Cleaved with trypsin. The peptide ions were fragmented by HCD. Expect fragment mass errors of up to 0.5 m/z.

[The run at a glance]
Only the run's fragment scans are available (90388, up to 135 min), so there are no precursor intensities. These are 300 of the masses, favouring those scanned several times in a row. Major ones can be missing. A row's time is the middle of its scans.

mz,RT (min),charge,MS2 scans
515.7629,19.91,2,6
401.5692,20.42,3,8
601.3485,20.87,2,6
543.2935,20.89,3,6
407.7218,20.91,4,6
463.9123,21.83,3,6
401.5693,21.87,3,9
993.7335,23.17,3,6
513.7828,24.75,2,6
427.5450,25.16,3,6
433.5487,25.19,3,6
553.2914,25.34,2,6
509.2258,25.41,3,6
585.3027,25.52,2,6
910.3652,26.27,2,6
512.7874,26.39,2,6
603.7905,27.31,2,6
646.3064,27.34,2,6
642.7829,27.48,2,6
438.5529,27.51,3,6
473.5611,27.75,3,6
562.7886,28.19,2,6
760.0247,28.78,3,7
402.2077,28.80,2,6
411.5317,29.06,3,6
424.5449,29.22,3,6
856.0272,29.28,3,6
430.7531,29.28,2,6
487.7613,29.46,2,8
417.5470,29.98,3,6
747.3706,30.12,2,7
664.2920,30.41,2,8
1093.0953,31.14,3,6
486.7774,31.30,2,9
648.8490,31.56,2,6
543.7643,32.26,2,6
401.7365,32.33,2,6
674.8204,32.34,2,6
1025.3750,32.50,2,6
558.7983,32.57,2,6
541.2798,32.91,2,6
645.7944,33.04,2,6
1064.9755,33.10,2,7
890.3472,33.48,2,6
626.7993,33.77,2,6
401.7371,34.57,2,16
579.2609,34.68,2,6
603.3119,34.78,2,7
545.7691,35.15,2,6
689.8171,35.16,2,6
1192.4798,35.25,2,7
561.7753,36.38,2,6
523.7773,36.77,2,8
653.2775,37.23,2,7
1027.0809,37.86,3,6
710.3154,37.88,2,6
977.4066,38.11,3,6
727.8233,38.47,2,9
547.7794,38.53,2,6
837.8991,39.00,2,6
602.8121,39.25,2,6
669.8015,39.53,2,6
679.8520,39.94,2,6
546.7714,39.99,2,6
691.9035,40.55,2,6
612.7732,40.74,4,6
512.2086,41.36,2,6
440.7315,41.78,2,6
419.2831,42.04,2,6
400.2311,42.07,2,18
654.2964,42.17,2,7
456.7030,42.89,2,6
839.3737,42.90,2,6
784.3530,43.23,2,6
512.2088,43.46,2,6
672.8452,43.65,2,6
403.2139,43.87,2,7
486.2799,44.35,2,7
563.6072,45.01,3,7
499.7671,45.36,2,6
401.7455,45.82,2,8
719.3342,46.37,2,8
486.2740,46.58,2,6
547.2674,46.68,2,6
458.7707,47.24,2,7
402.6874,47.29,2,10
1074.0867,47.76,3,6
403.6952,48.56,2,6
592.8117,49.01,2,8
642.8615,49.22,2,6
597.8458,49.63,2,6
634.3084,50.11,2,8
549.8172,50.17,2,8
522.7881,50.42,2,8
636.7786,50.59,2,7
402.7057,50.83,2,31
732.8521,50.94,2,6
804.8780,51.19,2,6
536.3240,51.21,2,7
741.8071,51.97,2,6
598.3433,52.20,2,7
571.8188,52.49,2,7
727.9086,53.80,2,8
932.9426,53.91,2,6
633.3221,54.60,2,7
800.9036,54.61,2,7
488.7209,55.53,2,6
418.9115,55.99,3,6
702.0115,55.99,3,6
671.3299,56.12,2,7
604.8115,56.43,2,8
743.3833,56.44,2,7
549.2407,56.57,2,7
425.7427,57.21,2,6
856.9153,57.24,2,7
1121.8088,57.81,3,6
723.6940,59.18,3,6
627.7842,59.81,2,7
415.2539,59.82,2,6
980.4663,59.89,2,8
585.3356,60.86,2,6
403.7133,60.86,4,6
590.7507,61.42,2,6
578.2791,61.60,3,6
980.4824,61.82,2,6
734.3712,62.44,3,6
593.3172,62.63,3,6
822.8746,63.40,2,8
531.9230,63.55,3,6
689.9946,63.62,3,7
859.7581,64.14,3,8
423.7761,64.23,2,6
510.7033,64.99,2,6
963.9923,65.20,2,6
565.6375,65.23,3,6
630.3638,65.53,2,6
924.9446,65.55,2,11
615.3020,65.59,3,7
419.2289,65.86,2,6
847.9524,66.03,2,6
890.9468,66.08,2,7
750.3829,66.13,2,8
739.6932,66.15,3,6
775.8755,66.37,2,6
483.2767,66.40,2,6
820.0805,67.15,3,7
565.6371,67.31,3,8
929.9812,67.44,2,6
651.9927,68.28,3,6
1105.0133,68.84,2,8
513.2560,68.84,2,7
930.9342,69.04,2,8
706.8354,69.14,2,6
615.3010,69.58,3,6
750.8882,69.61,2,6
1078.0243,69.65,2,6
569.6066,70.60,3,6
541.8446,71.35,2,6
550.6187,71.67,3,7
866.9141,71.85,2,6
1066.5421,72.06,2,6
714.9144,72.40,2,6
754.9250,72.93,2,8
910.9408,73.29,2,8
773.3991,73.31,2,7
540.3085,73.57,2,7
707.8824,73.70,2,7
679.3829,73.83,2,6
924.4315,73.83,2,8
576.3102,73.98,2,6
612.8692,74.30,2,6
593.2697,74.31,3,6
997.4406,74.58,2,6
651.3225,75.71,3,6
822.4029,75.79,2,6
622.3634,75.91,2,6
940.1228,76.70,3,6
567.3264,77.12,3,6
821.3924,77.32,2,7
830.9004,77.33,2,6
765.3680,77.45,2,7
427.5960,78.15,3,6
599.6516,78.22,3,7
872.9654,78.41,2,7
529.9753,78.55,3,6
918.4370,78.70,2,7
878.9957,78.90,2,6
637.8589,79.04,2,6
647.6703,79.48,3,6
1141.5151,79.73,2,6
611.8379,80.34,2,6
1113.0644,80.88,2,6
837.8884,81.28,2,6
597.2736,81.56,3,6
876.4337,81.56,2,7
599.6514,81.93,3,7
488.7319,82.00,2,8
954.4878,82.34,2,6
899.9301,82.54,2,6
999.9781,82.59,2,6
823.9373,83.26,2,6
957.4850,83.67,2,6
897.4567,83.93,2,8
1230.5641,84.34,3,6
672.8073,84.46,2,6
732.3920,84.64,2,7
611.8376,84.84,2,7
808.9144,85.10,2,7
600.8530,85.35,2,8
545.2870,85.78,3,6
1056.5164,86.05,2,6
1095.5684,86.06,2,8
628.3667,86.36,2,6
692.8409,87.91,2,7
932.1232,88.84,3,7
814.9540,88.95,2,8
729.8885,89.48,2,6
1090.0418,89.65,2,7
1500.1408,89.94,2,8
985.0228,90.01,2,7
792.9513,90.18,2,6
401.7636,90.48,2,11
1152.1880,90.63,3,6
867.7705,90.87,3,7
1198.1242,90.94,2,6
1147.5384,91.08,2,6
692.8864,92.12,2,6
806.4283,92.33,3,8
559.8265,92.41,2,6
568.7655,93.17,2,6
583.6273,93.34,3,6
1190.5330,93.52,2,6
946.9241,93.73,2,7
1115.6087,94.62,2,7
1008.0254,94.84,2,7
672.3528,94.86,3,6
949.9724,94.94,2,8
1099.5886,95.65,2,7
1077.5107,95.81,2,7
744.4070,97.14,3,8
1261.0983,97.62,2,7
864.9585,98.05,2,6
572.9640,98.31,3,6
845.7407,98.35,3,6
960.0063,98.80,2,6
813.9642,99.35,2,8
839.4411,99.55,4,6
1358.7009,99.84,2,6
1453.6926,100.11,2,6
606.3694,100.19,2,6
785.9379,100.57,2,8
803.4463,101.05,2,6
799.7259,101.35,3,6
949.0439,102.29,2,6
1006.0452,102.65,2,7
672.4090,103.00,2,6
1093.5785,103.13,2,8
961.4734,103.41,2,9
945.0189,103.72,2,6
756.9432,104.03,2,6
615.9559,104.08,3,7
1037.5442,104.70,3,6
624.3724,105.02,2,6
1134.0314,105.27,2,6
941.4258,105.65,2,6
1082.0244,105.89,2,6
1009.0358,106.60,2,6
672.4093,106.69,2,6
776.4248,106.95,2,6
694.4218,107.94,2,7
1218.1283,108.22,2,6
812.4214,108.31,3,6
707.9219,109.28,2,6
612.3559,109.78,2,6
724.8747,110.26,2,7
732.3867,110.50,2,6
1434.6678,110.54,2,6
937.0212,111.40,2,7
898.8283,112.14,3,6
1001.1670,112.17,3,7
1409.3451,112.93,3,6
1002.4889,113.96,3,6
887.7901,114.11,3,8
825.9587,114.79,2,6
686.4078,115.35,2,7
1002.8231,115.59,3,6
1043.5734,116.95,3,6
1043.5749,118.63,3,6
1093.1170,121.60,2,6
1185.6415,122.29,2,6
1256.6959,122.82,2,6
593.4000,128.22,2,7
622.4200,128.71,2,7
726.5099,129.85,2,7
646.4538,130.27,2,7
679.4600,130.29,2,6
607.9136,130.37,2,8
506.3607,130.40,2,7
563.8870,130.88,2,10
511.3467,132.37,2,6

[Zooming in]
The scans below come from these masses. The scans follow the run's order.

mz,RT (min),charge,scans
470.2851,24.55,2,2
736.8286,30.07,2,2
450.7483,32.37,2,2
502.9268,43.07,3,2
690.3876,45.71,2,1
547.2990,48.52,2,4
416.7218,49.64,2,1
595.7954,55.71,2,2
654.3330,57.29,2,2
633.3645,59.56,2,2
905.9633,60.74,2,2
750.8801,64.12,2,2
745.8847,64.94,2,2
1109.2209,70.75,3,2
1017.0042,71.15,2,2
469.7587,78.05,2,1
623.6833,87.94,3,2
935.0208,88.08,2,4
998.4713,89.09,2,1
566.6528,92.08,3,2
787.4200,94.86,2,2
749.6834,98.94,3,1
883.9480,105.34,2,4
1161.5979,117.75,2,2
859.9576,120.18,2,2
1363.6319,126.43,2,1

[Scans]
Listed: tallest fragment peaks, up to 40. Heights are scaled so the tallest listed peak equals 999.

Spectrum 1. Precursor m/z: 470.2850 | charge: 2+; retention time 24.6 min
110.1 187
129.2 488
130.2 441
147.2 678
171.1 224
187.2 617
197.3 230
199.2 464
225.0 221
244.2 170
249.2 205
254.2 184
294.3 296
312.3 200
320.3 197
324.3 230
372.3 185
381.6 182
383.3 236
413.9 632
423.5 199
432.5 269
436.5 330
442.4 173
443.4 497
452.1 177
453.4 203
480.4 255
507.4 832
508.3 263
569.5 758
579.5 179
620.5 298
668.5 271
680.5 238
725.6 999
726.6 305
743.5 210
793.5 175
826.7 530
Best candidate: LTGVHSVVK - very strong
Interpreted peaks:
147.2,y1 +K
432.5,y4 +SVV
569.5,y5 +H
668.5,y6 +V
725.6,y7 +G
826.7,y8 +T
413.9,y8++
793.5,b8
129.2,y1-H2O
197.3,b2-H2O
187.2,a2
244.2,a3
110.1,Imm-H
726.6,y7 M+1

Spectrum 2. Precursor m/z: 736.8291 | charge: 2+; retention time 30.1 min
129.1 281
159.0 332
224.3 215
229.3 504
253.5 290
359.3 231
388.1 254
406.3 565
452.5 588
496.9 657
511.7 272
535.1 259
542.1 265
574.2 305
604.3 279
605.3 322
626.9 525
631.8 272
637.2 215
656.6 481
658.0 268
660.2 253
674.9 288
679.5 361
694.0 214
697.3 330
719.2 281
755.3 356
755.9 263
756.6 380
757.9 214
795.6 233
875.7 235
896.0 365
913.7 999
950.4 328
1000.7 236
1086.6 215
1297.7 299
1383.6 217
Best candidate: ASDNGDGTYSVTGTK - strong
Interpreted peaks:
406.3,y4
755.3,y7 +YSV
913.7,y9 +GT
658.0,y13++
159.0,b2 +AS
388.1,b4 +DN
129.1,y1-H2O
1383.6,y14-H2O
542.1,b6-H2O
950.4,b10-H2O

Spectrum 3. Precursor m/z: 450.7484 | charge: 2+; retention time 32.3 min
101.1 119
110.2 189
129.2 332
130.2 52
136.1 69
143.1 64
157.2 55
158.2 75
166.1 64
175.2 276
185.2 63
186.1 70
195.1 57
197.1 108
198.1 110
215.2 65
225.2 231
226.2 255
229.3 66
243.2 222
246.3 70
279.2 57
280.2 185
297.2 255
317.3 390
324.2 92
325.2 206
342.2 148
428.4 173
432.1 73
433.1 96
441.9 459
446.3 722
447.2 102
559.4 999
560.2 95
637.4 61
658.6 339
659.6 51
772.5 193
Best candidate: QNVLEAAR - very strong
Interpreted peaks:
175.2,y1 +R
246.3,y2 +A
317.3,y3 +A
446.3,y4 +E
559.4,y5 +L
280.2,y5++
658.6,y6 +V
772.5,y7 +N
243.2,b2 +QN
342.2,b3 +V
157.2,y1-H2O
158.2,y1-NH3
229.3,y2-NH3
428.4,y4-H2O
225.2,b2-H2O
226.2,b2-NH3
324.2,b3-H2O
325.2,b3-NH3
637.4,b6-H2O
101.1,a1
215.2,a2
441.9,prec-H2O++
447.2,y4 M+1
659.6,y6 M+1

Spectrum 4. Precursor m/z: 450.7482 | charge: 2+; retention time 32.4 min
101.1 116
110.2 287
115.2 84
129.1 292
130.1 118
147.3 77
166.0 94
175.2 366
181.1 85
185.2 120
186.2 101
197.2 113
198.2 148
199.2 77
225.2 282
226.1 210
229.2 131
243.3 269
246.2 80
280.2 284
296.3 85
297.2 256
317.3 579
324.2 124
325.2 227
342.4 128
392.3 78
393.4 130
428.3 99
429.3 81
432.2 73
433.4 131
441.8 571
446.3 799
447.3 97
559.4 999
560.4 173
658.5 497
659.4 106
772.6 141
The same precursor as scan 3 and at about the same time. Shared peaks include that scan's y1, y2, y3, y4, y5, y5++, y6 and y7.
Best candidate: QNVLEAAR - very strong
Interpreted peaks:
175.2,y1 +R
246.2,y2 +A
317.3,y3 +A
446.3,y4 +E
559.4,y5 +L
280.2,y5++
658.5,y6 +V
772.6,y7 +N
243.3,b2 +QN
342.4,b3 +V
428.3,y4-H2O
225.2,b2-H2O
324.2,b3-H2O
325.2,b3-NH3
441.8,prec-H2O++
447.3,y4 M+1
560.4,y5 M+1
659.4,y6 M+1

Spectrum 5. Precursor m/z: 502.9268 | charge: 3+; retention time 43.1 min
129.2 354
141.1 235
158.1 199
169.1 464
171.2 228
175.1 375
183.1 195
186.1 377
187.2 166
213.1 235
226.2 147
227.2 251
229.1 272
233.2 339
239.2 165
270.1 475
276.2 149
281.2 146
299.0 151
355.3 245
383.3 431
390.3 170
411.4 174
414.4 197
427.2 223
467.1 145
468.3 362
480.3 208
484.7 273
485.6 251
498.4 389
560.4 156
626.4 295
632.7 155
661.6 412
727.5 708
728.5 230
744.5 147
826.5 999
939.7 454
Best candidate: GQGPDLIVTQAHDR - very strong
Interpreted peaks:
175.1,y1 +R
427.2,y3 +HD
498.4,y4 +A
626.4,y5 +Q
727.5,y6 +T
826.5,y7 +V
939.7,y8 +I
390.3,y10+++ +DL
632.7,y11++ +P
661.6,y12++ +G
186.1,b2 +GQ
480.3,y4-H2O
226.2,b3-NH3
158.1,a2 or y1-NH3
728.5,y6 M+1

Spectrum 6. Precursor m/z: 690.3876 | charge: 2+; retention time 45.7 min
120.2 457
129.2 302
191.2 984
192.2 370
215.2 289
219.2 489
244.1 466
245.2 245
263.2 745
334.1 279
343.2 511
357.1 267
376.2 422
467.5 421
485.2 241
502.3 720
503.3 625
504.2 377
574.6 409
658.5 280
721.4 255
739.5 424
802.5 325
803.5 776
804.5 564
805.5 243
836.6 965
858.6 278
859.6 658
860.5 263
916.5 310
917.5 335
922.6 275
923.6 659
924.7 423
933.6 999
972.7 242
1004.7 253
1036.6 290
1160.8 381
Best candidate: VYLAPPPPAQAQK - strong
Interpreted peaks:
739.5,y7
836.6,y8 +P
933.6,y9 +P
467.5,y9++
1004.7,y10 +A
263.2,b2 +VY
376.2,b3 +L
129.2,y1-H2O
721.4,y7-H2O or b7-NH3

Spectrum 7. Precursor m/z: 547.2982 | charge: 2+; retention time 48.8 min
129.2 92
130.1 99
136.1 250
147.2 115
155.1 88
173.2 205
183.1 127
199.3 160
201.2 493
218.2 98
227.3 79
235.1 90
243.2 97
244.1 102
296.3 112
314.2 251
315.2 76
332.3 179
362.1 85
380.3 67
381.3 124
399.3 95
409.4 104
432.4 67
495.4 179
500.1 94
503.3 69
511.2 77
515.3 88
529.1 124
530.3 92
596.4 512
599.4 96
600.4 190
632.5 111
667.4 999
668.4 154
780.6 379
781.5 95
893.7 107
Best candidate: EALLATYNAK - very strong
Interpreted peaks:
147.2,y1 +K
218.2,y2 +A
332.3,y3 +N
495.4,y4 +Y
596.4,y5 +T
667.4,y6 +A
780.6,y7 +L
893.7,y8 +L
201.2,b2 +EA
314.2,b3 +L
599.4,b6 +LAT
129.2,y1-H2O
130.1,y1-NH3
183.1,b2-H2O
296.3,b3-H2O
409.4,b4-H2O
173.2,a2
136.1,Imm-Y
668.4,y6 M+1
781.5,y7 M+1

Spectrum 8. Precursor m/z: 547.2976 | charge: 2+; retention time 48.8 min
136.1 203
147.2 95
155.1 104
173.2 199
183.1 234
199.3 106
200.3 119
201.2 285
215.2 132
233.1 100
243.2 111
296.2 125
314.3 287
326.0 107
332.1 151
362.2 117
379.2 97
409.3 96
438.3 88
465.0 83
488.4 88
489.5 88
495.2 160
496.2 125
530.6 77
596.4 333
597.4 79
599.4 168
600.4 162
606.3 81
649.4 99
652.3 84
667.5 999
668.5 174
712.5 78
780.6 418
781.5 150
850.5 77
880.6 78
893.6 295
Same precursor as scan 7 and at about the same time. Recurring here: that scan's b6, y1, y3, y4, y5, y6, y7 and y8.
Best candidate: EALLATYNAK - very strong
Interpreted peaks:
147.2,y1 +K
332.1,y3 +NA
495.2,y4 +Y
596.4,y5 +T
667.5,y6 +A
780.6,y7 +L
893.6,y8 +L
314.3,b3 +EAL
599.4,b6 +LAT
649.4,y6-H2O
183.1,b2-H2O
296.2,b3-H2O
409.3,b4-H2O
173.2,a2
201.2,b2 or y2-NH3
136.1,Imm-Y
597.4,y5 M+1
668.5,y6 M+1
781.5,y7 M+1

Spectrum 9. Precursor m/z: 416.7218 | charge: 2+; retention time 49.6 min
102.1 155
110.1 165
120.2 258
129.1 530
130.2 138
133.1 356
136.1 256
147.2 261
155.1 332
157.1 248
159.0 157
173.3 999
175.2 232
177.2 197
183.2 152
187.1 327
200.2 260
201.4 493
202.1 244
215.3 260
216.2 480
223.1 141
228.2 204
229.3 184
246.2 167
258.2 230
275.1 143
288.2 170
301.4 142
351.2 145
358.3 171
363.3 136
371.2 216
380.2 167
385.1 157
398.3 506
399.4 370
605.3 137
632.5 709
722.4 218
Best candidate: not identified

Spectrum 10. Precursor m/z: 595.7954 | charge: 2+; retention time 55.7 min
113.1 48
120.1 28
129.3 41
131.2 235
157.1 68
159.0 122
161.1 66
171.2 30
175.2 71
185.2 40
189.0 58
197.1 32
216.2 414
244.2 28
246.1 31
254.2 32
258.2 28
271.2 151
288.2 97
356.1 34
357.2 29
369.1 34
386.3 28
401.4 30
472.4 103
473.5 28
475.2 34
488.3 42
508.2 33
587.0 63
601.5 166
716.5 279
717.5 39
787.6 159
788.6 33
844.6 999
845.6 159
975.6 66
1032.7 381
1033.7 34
Best candidate: SAGMGADEALLR - very strong
Interpreted peaks:
175.2,y1 +R
288.2,y2 +L
401.4,y3 +L
472.4,y4 +A
601.5,y5 +E
716.5,y6 +D
787.6,y7 +A
844.6,y8 +G
975.6,y9 +M
488.3,y9++
1032.7,y10 +G
159.0,b2 +SA
216.2,b3 +G
475.2,b6 +MGA
157.1,y1-H2O
271.2,y2-NH3
386.3,b5-H2O
131.2,a2
587.0,prec-H2O++
473.5,y4 M+1
717.5,y6 M+1
788.6,y7 M+1
845.6,y8 M+1
1033.7,y10 M+1

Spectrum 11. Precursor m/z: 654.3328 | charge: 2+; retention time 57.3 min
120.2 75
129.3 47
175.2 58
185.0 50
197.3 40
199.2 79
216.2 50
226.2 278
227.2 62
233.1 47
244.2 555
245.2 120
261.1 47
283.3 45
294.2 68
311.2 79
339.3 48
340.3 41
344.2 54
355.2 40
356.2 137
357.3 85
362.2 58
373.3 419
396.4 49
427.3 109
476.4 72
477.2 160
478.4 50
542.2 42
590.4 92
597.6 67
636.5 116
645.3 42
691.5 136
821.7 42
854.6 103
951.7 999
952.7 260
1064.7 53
Best candidate: ENIPYTLSASGR - very strong
Interpreted peaks:
175.2,y1 +R
477.2,y5
590.4,y6 +L
691.5,y7 +T
854.6,y8 +Y
951.7,y9 +P
476.4,y9++
1064.7,y10 +I
244.2,b2 +EN
373.3,y4-NH3
226.2,b2-H2O
339.3,b3-H2O
216.2,a2
645.3,prec-H2O++
478.4,y5 M+1
952.7,y9 M+1

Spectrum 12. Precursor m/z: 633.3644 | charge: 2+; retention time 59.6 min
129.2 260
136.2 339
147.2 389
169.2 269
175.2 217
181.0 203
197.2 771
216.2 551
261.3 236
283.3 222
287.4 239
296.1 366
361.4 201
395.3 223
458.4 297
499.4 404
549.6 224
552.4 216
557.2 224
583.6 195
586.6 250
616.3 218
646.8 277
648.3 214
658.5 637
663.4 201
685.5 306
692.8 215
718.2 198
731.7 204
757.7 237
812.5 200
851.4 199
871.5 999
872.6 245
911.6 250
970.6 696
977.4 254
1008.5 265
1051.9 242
Best candidate: VPVVNVTVPEGR - very strong
Interpreted peaks:
175.2,y1 +R
361.4,y3 +EG
458.4,y4 +P
557.2,y5 +V
658.5,y6 +T
757.7,y7 +V
871.5,y8 +N
970.6,y9 +V
197.2,b2 +VP
296.1,b3 +V
395.3,b4 +V
169.2,a2
872.6,y8 M+1

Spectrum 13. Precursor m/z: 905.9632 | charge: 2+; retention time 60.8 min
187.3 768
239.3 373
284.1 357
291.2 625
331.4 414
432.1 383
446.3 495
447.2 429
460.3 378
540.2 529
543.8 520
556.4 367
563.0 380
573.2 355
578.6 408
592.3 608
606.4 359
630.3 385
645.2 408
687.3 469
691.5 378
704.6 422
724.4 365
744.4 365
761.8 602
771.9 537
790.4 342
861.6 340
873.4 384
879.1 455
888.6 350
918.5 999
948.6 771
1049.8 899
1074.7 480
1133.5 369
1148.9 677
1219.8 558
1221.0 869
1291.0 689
Best candidate: AGAGTYAAVTTGSVGTDAIK - strong
Interpreted peaks:
331.4,y3 +AIK
446.3,y4 +D
790.4,y8
948.6,y10 +TG
1049.8,y11 +T
1148.9,y12 +V
1219.8,y13 +A
1291.0,y14 +A
592.3,b7
239.3,b4-H2O

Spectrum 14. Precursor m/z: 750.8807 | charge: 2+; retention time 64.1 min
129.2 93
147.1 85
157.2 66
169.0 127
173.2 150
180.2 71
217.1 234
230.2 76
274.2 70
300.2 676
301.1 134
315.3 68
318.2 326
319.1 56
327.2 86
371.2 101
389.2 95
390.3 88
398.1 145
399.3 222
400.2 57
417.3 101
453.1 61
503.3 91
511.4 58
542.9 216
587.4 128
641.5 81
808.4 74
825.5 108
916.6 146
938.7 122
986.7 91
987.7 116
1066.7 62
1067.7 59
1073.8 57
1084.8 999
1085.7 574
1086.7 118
Best candidate: TDTVPADNIENAIK - strong
Interpreted peaks:
147.1,y1 +K
916.6,y8
987.7,y9 +A
1084.8,y10 +P
542.9,y10++
217.1,b2 +TD
318.2,b3 +T
417.3,b4 +V
129.2,y1-H2O
1066.7,y10-H2O
300.2,b3-H2O
399.3,b4-H2O
1085.7,y10 M+1

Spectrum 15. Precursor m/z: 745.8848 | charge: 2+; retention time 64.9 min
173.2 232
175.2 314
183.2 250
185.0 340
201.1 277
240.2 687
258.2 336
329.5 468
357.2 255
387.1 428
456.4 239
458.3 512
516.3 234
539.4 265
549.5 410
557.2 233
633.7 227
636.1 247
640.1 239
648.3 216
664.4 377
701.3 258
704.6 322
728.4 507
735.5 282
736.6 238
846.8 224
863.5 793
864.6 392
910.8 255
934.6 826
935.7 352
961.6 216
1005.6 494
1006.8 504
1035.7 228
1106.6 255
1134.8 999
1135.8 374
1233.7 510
Best candidate: VSAVEAAQADFVQR - very strong
Interpreted peaks:
175.2,y1 +R
549.5,y4 +FVQ
664.4,y5 +D
735.5,y6 +A
863.5,y7 +Q
934.6,y8 +A
1005.6,y9 +A
1134.8,y10 +E
1233.7,y11 +V
258.2,b3 +VSA
357.2,b4 +V
557.2,b6 +EA
240.2,b3-H2O
539.4,b6-H2O
864.6,y7 M+1
935.7,y8 M+1
1135.8,y10 M+1

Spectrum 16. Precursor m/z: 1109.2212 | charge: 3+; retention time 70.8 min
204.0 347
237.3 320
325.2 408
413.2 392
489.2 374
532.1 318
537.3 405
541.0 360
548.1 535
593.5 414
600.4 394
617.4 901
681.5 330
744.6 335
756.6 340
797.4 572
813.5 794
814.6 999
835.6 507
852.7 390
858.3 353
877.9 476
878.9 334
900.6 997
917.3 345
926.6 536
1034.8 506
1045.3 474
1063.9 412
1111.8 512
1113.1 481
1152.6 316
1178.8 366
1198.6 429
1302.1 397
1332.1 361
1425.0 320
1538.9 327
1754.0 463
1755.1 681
Best candidate: unknown

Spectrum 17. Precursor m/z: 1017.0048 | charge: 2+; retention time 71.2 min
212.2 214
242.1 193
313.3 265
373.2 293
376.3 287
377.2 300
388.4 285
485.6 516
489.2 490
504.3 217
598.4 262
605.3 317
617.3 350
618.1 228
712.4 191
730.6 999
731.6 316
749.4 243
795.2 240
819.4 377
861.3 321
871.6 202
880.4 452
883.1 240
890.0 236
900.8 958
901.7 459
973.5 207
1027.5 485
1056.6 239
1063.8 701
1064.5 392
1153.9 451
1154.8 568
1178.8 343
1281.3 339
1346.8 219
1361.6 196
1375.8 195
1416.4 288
Best candidate: IAQFM[Oxidation]SADPNATADVPQLK - strong
Interpreted peaks:
388.4,y3 +QLK
485.6,y4 +P
871.6,y8
1056.6,y10 +NA
1153.9,y11 +P
861.3,y16++
313.3,b3 +IAQ
880.4,b8
242.1,y2-H2O

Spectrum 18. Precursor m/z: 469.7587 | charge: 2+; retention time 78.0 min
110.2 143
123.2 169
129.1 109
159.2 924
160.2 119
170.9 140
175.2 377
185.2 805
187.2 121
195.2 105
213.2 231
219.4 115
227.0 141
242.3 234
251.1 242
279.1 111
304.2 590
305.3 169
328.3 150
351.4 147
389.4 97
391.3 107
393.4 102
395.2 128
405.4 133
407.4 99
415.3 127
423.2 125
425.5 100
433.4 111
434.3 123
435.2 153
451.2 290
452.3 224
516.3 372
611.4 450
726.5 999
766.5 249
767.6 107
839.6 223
Best candidate: VIDFAAFR - very strong
Interpreted peaks:
175.2,y1 +R
393.4,y3 +AF
611.4,y5 +FA
726.5,y6 +D
839.6,y7 +I
213.2,b2 +VI
328.3,b3 +D
304.2,y2-H2O
195.2,b2-H2O
185.2,a2

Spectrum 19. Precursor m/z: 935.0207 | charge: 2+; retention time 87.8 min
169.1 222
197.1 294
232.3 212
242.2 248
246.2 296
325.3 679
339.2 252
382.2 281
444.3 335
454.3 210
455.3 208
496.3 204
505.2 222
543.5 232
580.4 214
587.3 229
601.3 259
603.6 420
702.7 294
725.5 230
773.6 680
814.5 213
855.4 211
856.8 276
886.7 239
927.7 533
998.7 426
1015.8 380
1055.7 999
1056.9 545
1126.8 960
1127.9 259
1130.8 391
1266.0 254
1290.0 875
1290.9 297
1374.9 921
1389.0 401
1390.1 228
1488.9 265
Best candidate: GVPVQVYAGAANAGAVLVGR - very strong
Interpreted peaks:
232.3,y2 +GR
444.3,y4 +LV
543.5,y5 +V
856.8,y9
927.7,y10 +A
998.7,y11 +A
1055.7,y12 +G
1126.8,y13 +A
1290.0,y14 +Y
1389.0,y15 +V
580.4,b6
814.5,b8 +YA
325.3,a4
725.5,b7-H2O or y8-NH3
1127.9,y13 M+1
1290.9,y14 M+1
1390.1,y15 M+1

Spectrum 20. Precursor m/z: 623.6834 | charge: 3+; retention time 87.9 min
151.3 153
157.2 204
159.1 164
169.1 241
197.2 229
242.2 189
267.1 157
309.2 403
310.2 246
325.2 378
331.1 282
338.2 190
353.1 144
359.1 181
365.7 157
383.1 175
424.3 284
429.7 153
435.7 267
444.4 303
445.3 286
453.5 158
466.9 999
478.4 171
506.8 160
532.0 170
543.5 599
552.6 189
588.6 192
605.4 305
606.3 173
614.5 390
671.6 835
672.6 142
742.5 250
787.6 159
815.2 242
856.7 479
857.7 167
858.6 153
The same neutral mass as scan 19, at another charge and at about the same time. Recurring here: that scan's y4, y5 and y9.
Best candidate: GVPVQVYAGAANAGAVLVGR - strong
Interpreted peaks:
444.4,y4
543.5,y5 +V
614.5,y6 +A
671.6,y7 +G
742.5,y8 +A
856.7,y9 +N
157.2,b2 +GV
672.6,y7 M+1
857.7,y9 M+1

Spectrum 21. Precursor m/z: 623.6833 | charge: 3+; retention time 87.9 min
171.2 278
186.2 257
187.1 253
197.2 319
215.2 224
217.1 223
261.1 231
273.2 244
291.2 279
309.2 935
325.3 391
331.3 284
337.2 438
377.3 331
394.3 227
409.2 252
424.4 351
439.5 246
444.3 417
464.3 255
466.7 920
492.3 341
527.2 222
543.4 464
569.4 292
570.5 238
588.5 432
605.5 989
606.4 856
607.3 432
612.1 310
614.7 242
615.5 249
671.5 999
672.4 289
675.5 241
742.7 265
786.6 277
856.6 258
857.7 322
Same precursor as scan 20 and at about the same time. Recurring here: scan 20's y4, y5, y7, y8 and y9.
Best candidate: GVPVQVYAGAANAGAVLVGR - strong
Interpreted peaks:
331.3,y3 +VGR
444.3,y4 +L
543.4,y5 +V
671.5,y7 +GA
742.7,y8 +A
856.6,y9 +N
215.2,y2-NH3
464.3,y10++ or b5-NH3
672.4,y7 M+1

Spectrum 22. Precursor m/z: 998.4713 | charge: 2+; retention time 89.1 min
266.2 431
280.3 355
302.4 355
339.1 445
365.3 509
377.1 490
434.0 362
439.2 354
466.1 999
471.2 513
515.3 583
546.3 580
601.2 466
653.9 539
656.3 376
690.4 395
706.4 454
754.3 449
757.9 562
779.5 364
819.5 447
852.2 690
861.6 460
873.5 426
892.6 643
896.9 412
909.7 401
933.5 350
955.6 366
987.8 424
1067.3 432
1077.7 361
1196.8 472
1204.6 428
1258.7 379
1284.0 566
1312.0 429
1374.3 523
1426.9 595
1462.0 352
Best candidate: unassigned

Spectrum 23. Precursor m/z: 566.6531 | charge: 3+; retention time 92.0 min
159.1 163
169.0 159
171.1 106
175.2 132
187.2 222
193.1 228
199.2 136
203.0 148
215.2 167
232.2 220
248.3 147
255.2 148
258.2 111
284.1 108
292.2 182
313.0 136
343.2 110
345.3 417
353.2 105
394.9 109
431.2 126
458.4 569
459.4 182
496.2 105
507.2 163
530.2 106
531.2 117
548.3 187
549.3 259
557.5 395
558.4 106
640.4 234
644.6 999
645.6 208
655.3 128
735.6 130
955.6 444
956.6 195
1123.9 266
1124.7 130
Best candidate: VPTPTGSISDVSVILGR - very strong
Interpreted peaks:
175.2,y1 +R
232.2,y2 +G
345.3,y3 +L
458.4,y4 +I
557.5,y5 +V
644.6,y6 +S
530.2,y10++
640.4,b7
955.6,b10 +ISD
215.2,y2-NH3
459.4,y4 M+1
558.4,y5 M+1
645.6,y6 M+1
956.6,b10 M+1

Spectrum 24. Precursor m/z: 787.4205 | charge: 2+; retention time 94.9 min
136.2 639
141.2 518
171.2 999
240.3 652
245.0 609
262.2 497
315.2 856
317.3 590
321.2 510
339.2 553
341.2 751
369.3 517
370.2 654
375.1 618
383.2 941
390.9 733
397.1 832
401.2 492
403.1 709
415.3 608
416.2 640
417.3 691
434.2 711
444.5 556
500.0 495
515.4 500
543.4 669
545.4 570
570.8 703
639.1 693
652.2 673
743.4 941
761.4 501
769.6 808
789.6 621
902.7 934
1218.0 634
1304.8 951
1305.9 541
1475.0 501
Best candidate: VGLSADELELLATDK - very strong
Interpreted peaks:
262.2,y2 +DK
434.2,y4 +AT
789.6,y7 +ELL
902.7,y8 +L
1304.8,y12
1475.0,y14 +GL
543.4,b6
339.2,b4-H2O
515.4,a6
1305.9,y12 M+1

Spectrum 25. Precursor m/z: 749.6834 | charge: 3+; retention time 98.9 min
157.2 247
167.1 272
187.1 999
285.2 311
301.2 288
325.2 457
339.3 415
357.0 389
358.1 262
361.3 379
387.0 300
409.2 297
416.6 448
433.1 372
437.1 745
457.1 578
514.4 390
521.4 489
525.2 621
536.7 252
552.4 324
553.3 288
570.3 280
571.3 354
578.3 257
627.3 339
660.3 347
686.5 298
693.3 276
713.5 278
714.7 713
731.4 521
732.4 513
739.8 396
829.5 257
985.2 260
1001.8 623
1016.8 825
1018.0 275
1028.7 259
Best candidate: not identified

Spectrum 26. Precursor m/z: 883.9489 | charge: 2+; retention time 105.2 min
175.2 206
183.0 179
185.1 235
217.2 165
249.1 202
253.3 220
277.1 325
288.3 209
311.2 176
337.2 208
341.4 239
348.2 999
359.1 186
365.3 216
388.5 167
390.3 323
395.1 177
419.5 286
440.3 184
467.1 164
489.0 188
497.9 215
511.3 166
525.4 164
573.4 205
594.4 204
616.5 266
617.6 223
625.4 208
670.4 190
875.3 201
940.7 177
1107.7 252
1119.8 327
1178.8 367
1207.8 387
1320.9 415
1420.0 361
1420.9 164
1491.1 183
Best candidate: M[Oxidation]EAVLEDAYILINEK - very strong
Interpreted peaks:
390.3,y3 +NEK
616.5,y5 +LI
1207.8,y10
1320.9,y11 +L
1420.0,y12 +V
1491.1,y13 +A
277.1,b2 +M[Oxidation]E
348.2,b3 +A
249.1,a2
419.5,a4
875.3,prec-H2O++
1420.9,y12 M+1

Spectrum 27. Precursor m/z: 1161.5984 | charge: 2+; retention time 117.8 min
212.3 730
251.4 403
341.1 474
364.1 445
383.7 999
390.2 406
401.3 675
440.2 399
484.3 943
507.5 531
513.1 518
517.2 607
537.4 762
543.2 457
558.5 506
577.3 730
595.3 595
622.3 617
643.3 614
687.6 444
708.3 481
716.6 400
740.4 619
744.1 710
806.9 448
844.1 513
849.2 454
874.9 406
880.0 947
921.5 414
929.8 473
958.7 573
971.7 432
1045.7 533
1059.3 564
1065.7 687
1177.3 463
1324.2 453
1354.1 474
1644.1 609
Best candidate: no peptide assigned

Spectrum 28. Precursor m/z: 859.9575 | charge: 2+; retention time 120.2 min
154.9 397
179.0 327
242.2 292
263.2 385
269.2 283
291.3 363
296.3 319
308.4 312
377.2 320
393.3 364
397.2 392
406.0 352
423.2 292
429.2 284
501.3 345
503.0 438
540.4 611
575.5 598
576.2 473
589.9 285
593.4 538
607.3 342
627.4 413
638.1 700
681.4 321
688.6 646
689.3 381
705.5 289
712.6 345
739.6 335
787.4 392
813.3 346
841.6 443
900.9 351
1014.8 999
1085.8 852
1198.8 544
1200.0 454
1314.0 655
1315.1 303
Best candidate: YGGQDLANIVIDLATR - very strong
Interpreted peaks:
575.5,y5
688.6,y6 +I
1014.8,y9 +NIV
1085.8,y10 +A
1198.8,y11 +L
1314.0,y12 +D
705.5,b7
1200.0,y11 M+1
1315.1,y12 M+1

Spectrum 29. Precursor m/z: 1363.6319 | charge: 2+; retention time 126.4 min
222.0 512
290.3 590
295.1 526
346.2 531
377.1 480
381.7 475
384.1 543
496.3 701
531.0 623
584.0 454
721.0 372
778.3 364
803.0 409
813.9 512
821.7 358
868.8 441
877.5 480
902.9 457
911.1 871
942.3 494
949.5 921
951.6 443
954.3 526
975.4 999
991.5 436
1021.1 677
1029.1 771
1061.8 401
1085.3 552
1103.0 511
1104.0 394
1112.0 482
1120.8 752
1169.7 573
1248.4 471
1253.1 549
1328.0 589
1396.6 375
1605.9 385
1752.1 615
Best candidate: unassigned

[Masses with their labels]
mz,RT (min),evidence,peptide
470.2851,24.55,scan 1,LTGVHSVVK
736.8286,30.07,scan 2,ASDNGDGTYSVTGTK
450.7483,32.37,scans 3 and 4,QNVLEAAR
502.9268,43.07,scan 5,GQGPDLIVTQAHDR
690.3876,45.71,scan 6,VYLAPPPPAQAQK
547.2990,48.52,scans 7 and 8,EALLATYNAK
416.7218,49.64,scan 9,no label
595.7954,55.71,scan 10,SAGMGADEALLR
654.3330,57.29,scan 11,ENIPYTLSASGR
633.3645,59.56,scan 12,VPVVNVTVPEGR
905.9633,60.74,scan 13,AGAGTYAAVTTGSVGTDAIK
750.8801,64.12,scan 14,TDTVPADNIENAIK
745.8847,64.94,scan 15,VSAVEAAQADFVQR
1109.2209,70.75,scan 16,no label
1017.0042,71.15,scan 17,IAQFM[Oxidation]SADPNATADVPQLK
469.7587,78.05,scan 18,VIDFAAFR
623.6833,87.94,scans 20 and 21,GVPVQVYAGAANAGAVLVGR
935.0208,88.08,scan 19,GVPVQVYAGAANAGAVLVGR
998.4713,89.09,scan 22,no label
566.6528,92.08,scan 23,VPTPTGSISDVSVILGR
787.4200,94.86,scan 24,VGLSADELELLATDK
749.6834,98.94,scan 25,no label
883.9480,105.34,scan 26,M[Oxidation]EAVLEDAYILINEK
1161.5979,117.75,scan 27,no label
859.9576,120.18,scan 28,YGGQDLANIVIDLATR
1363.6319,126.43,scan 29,no label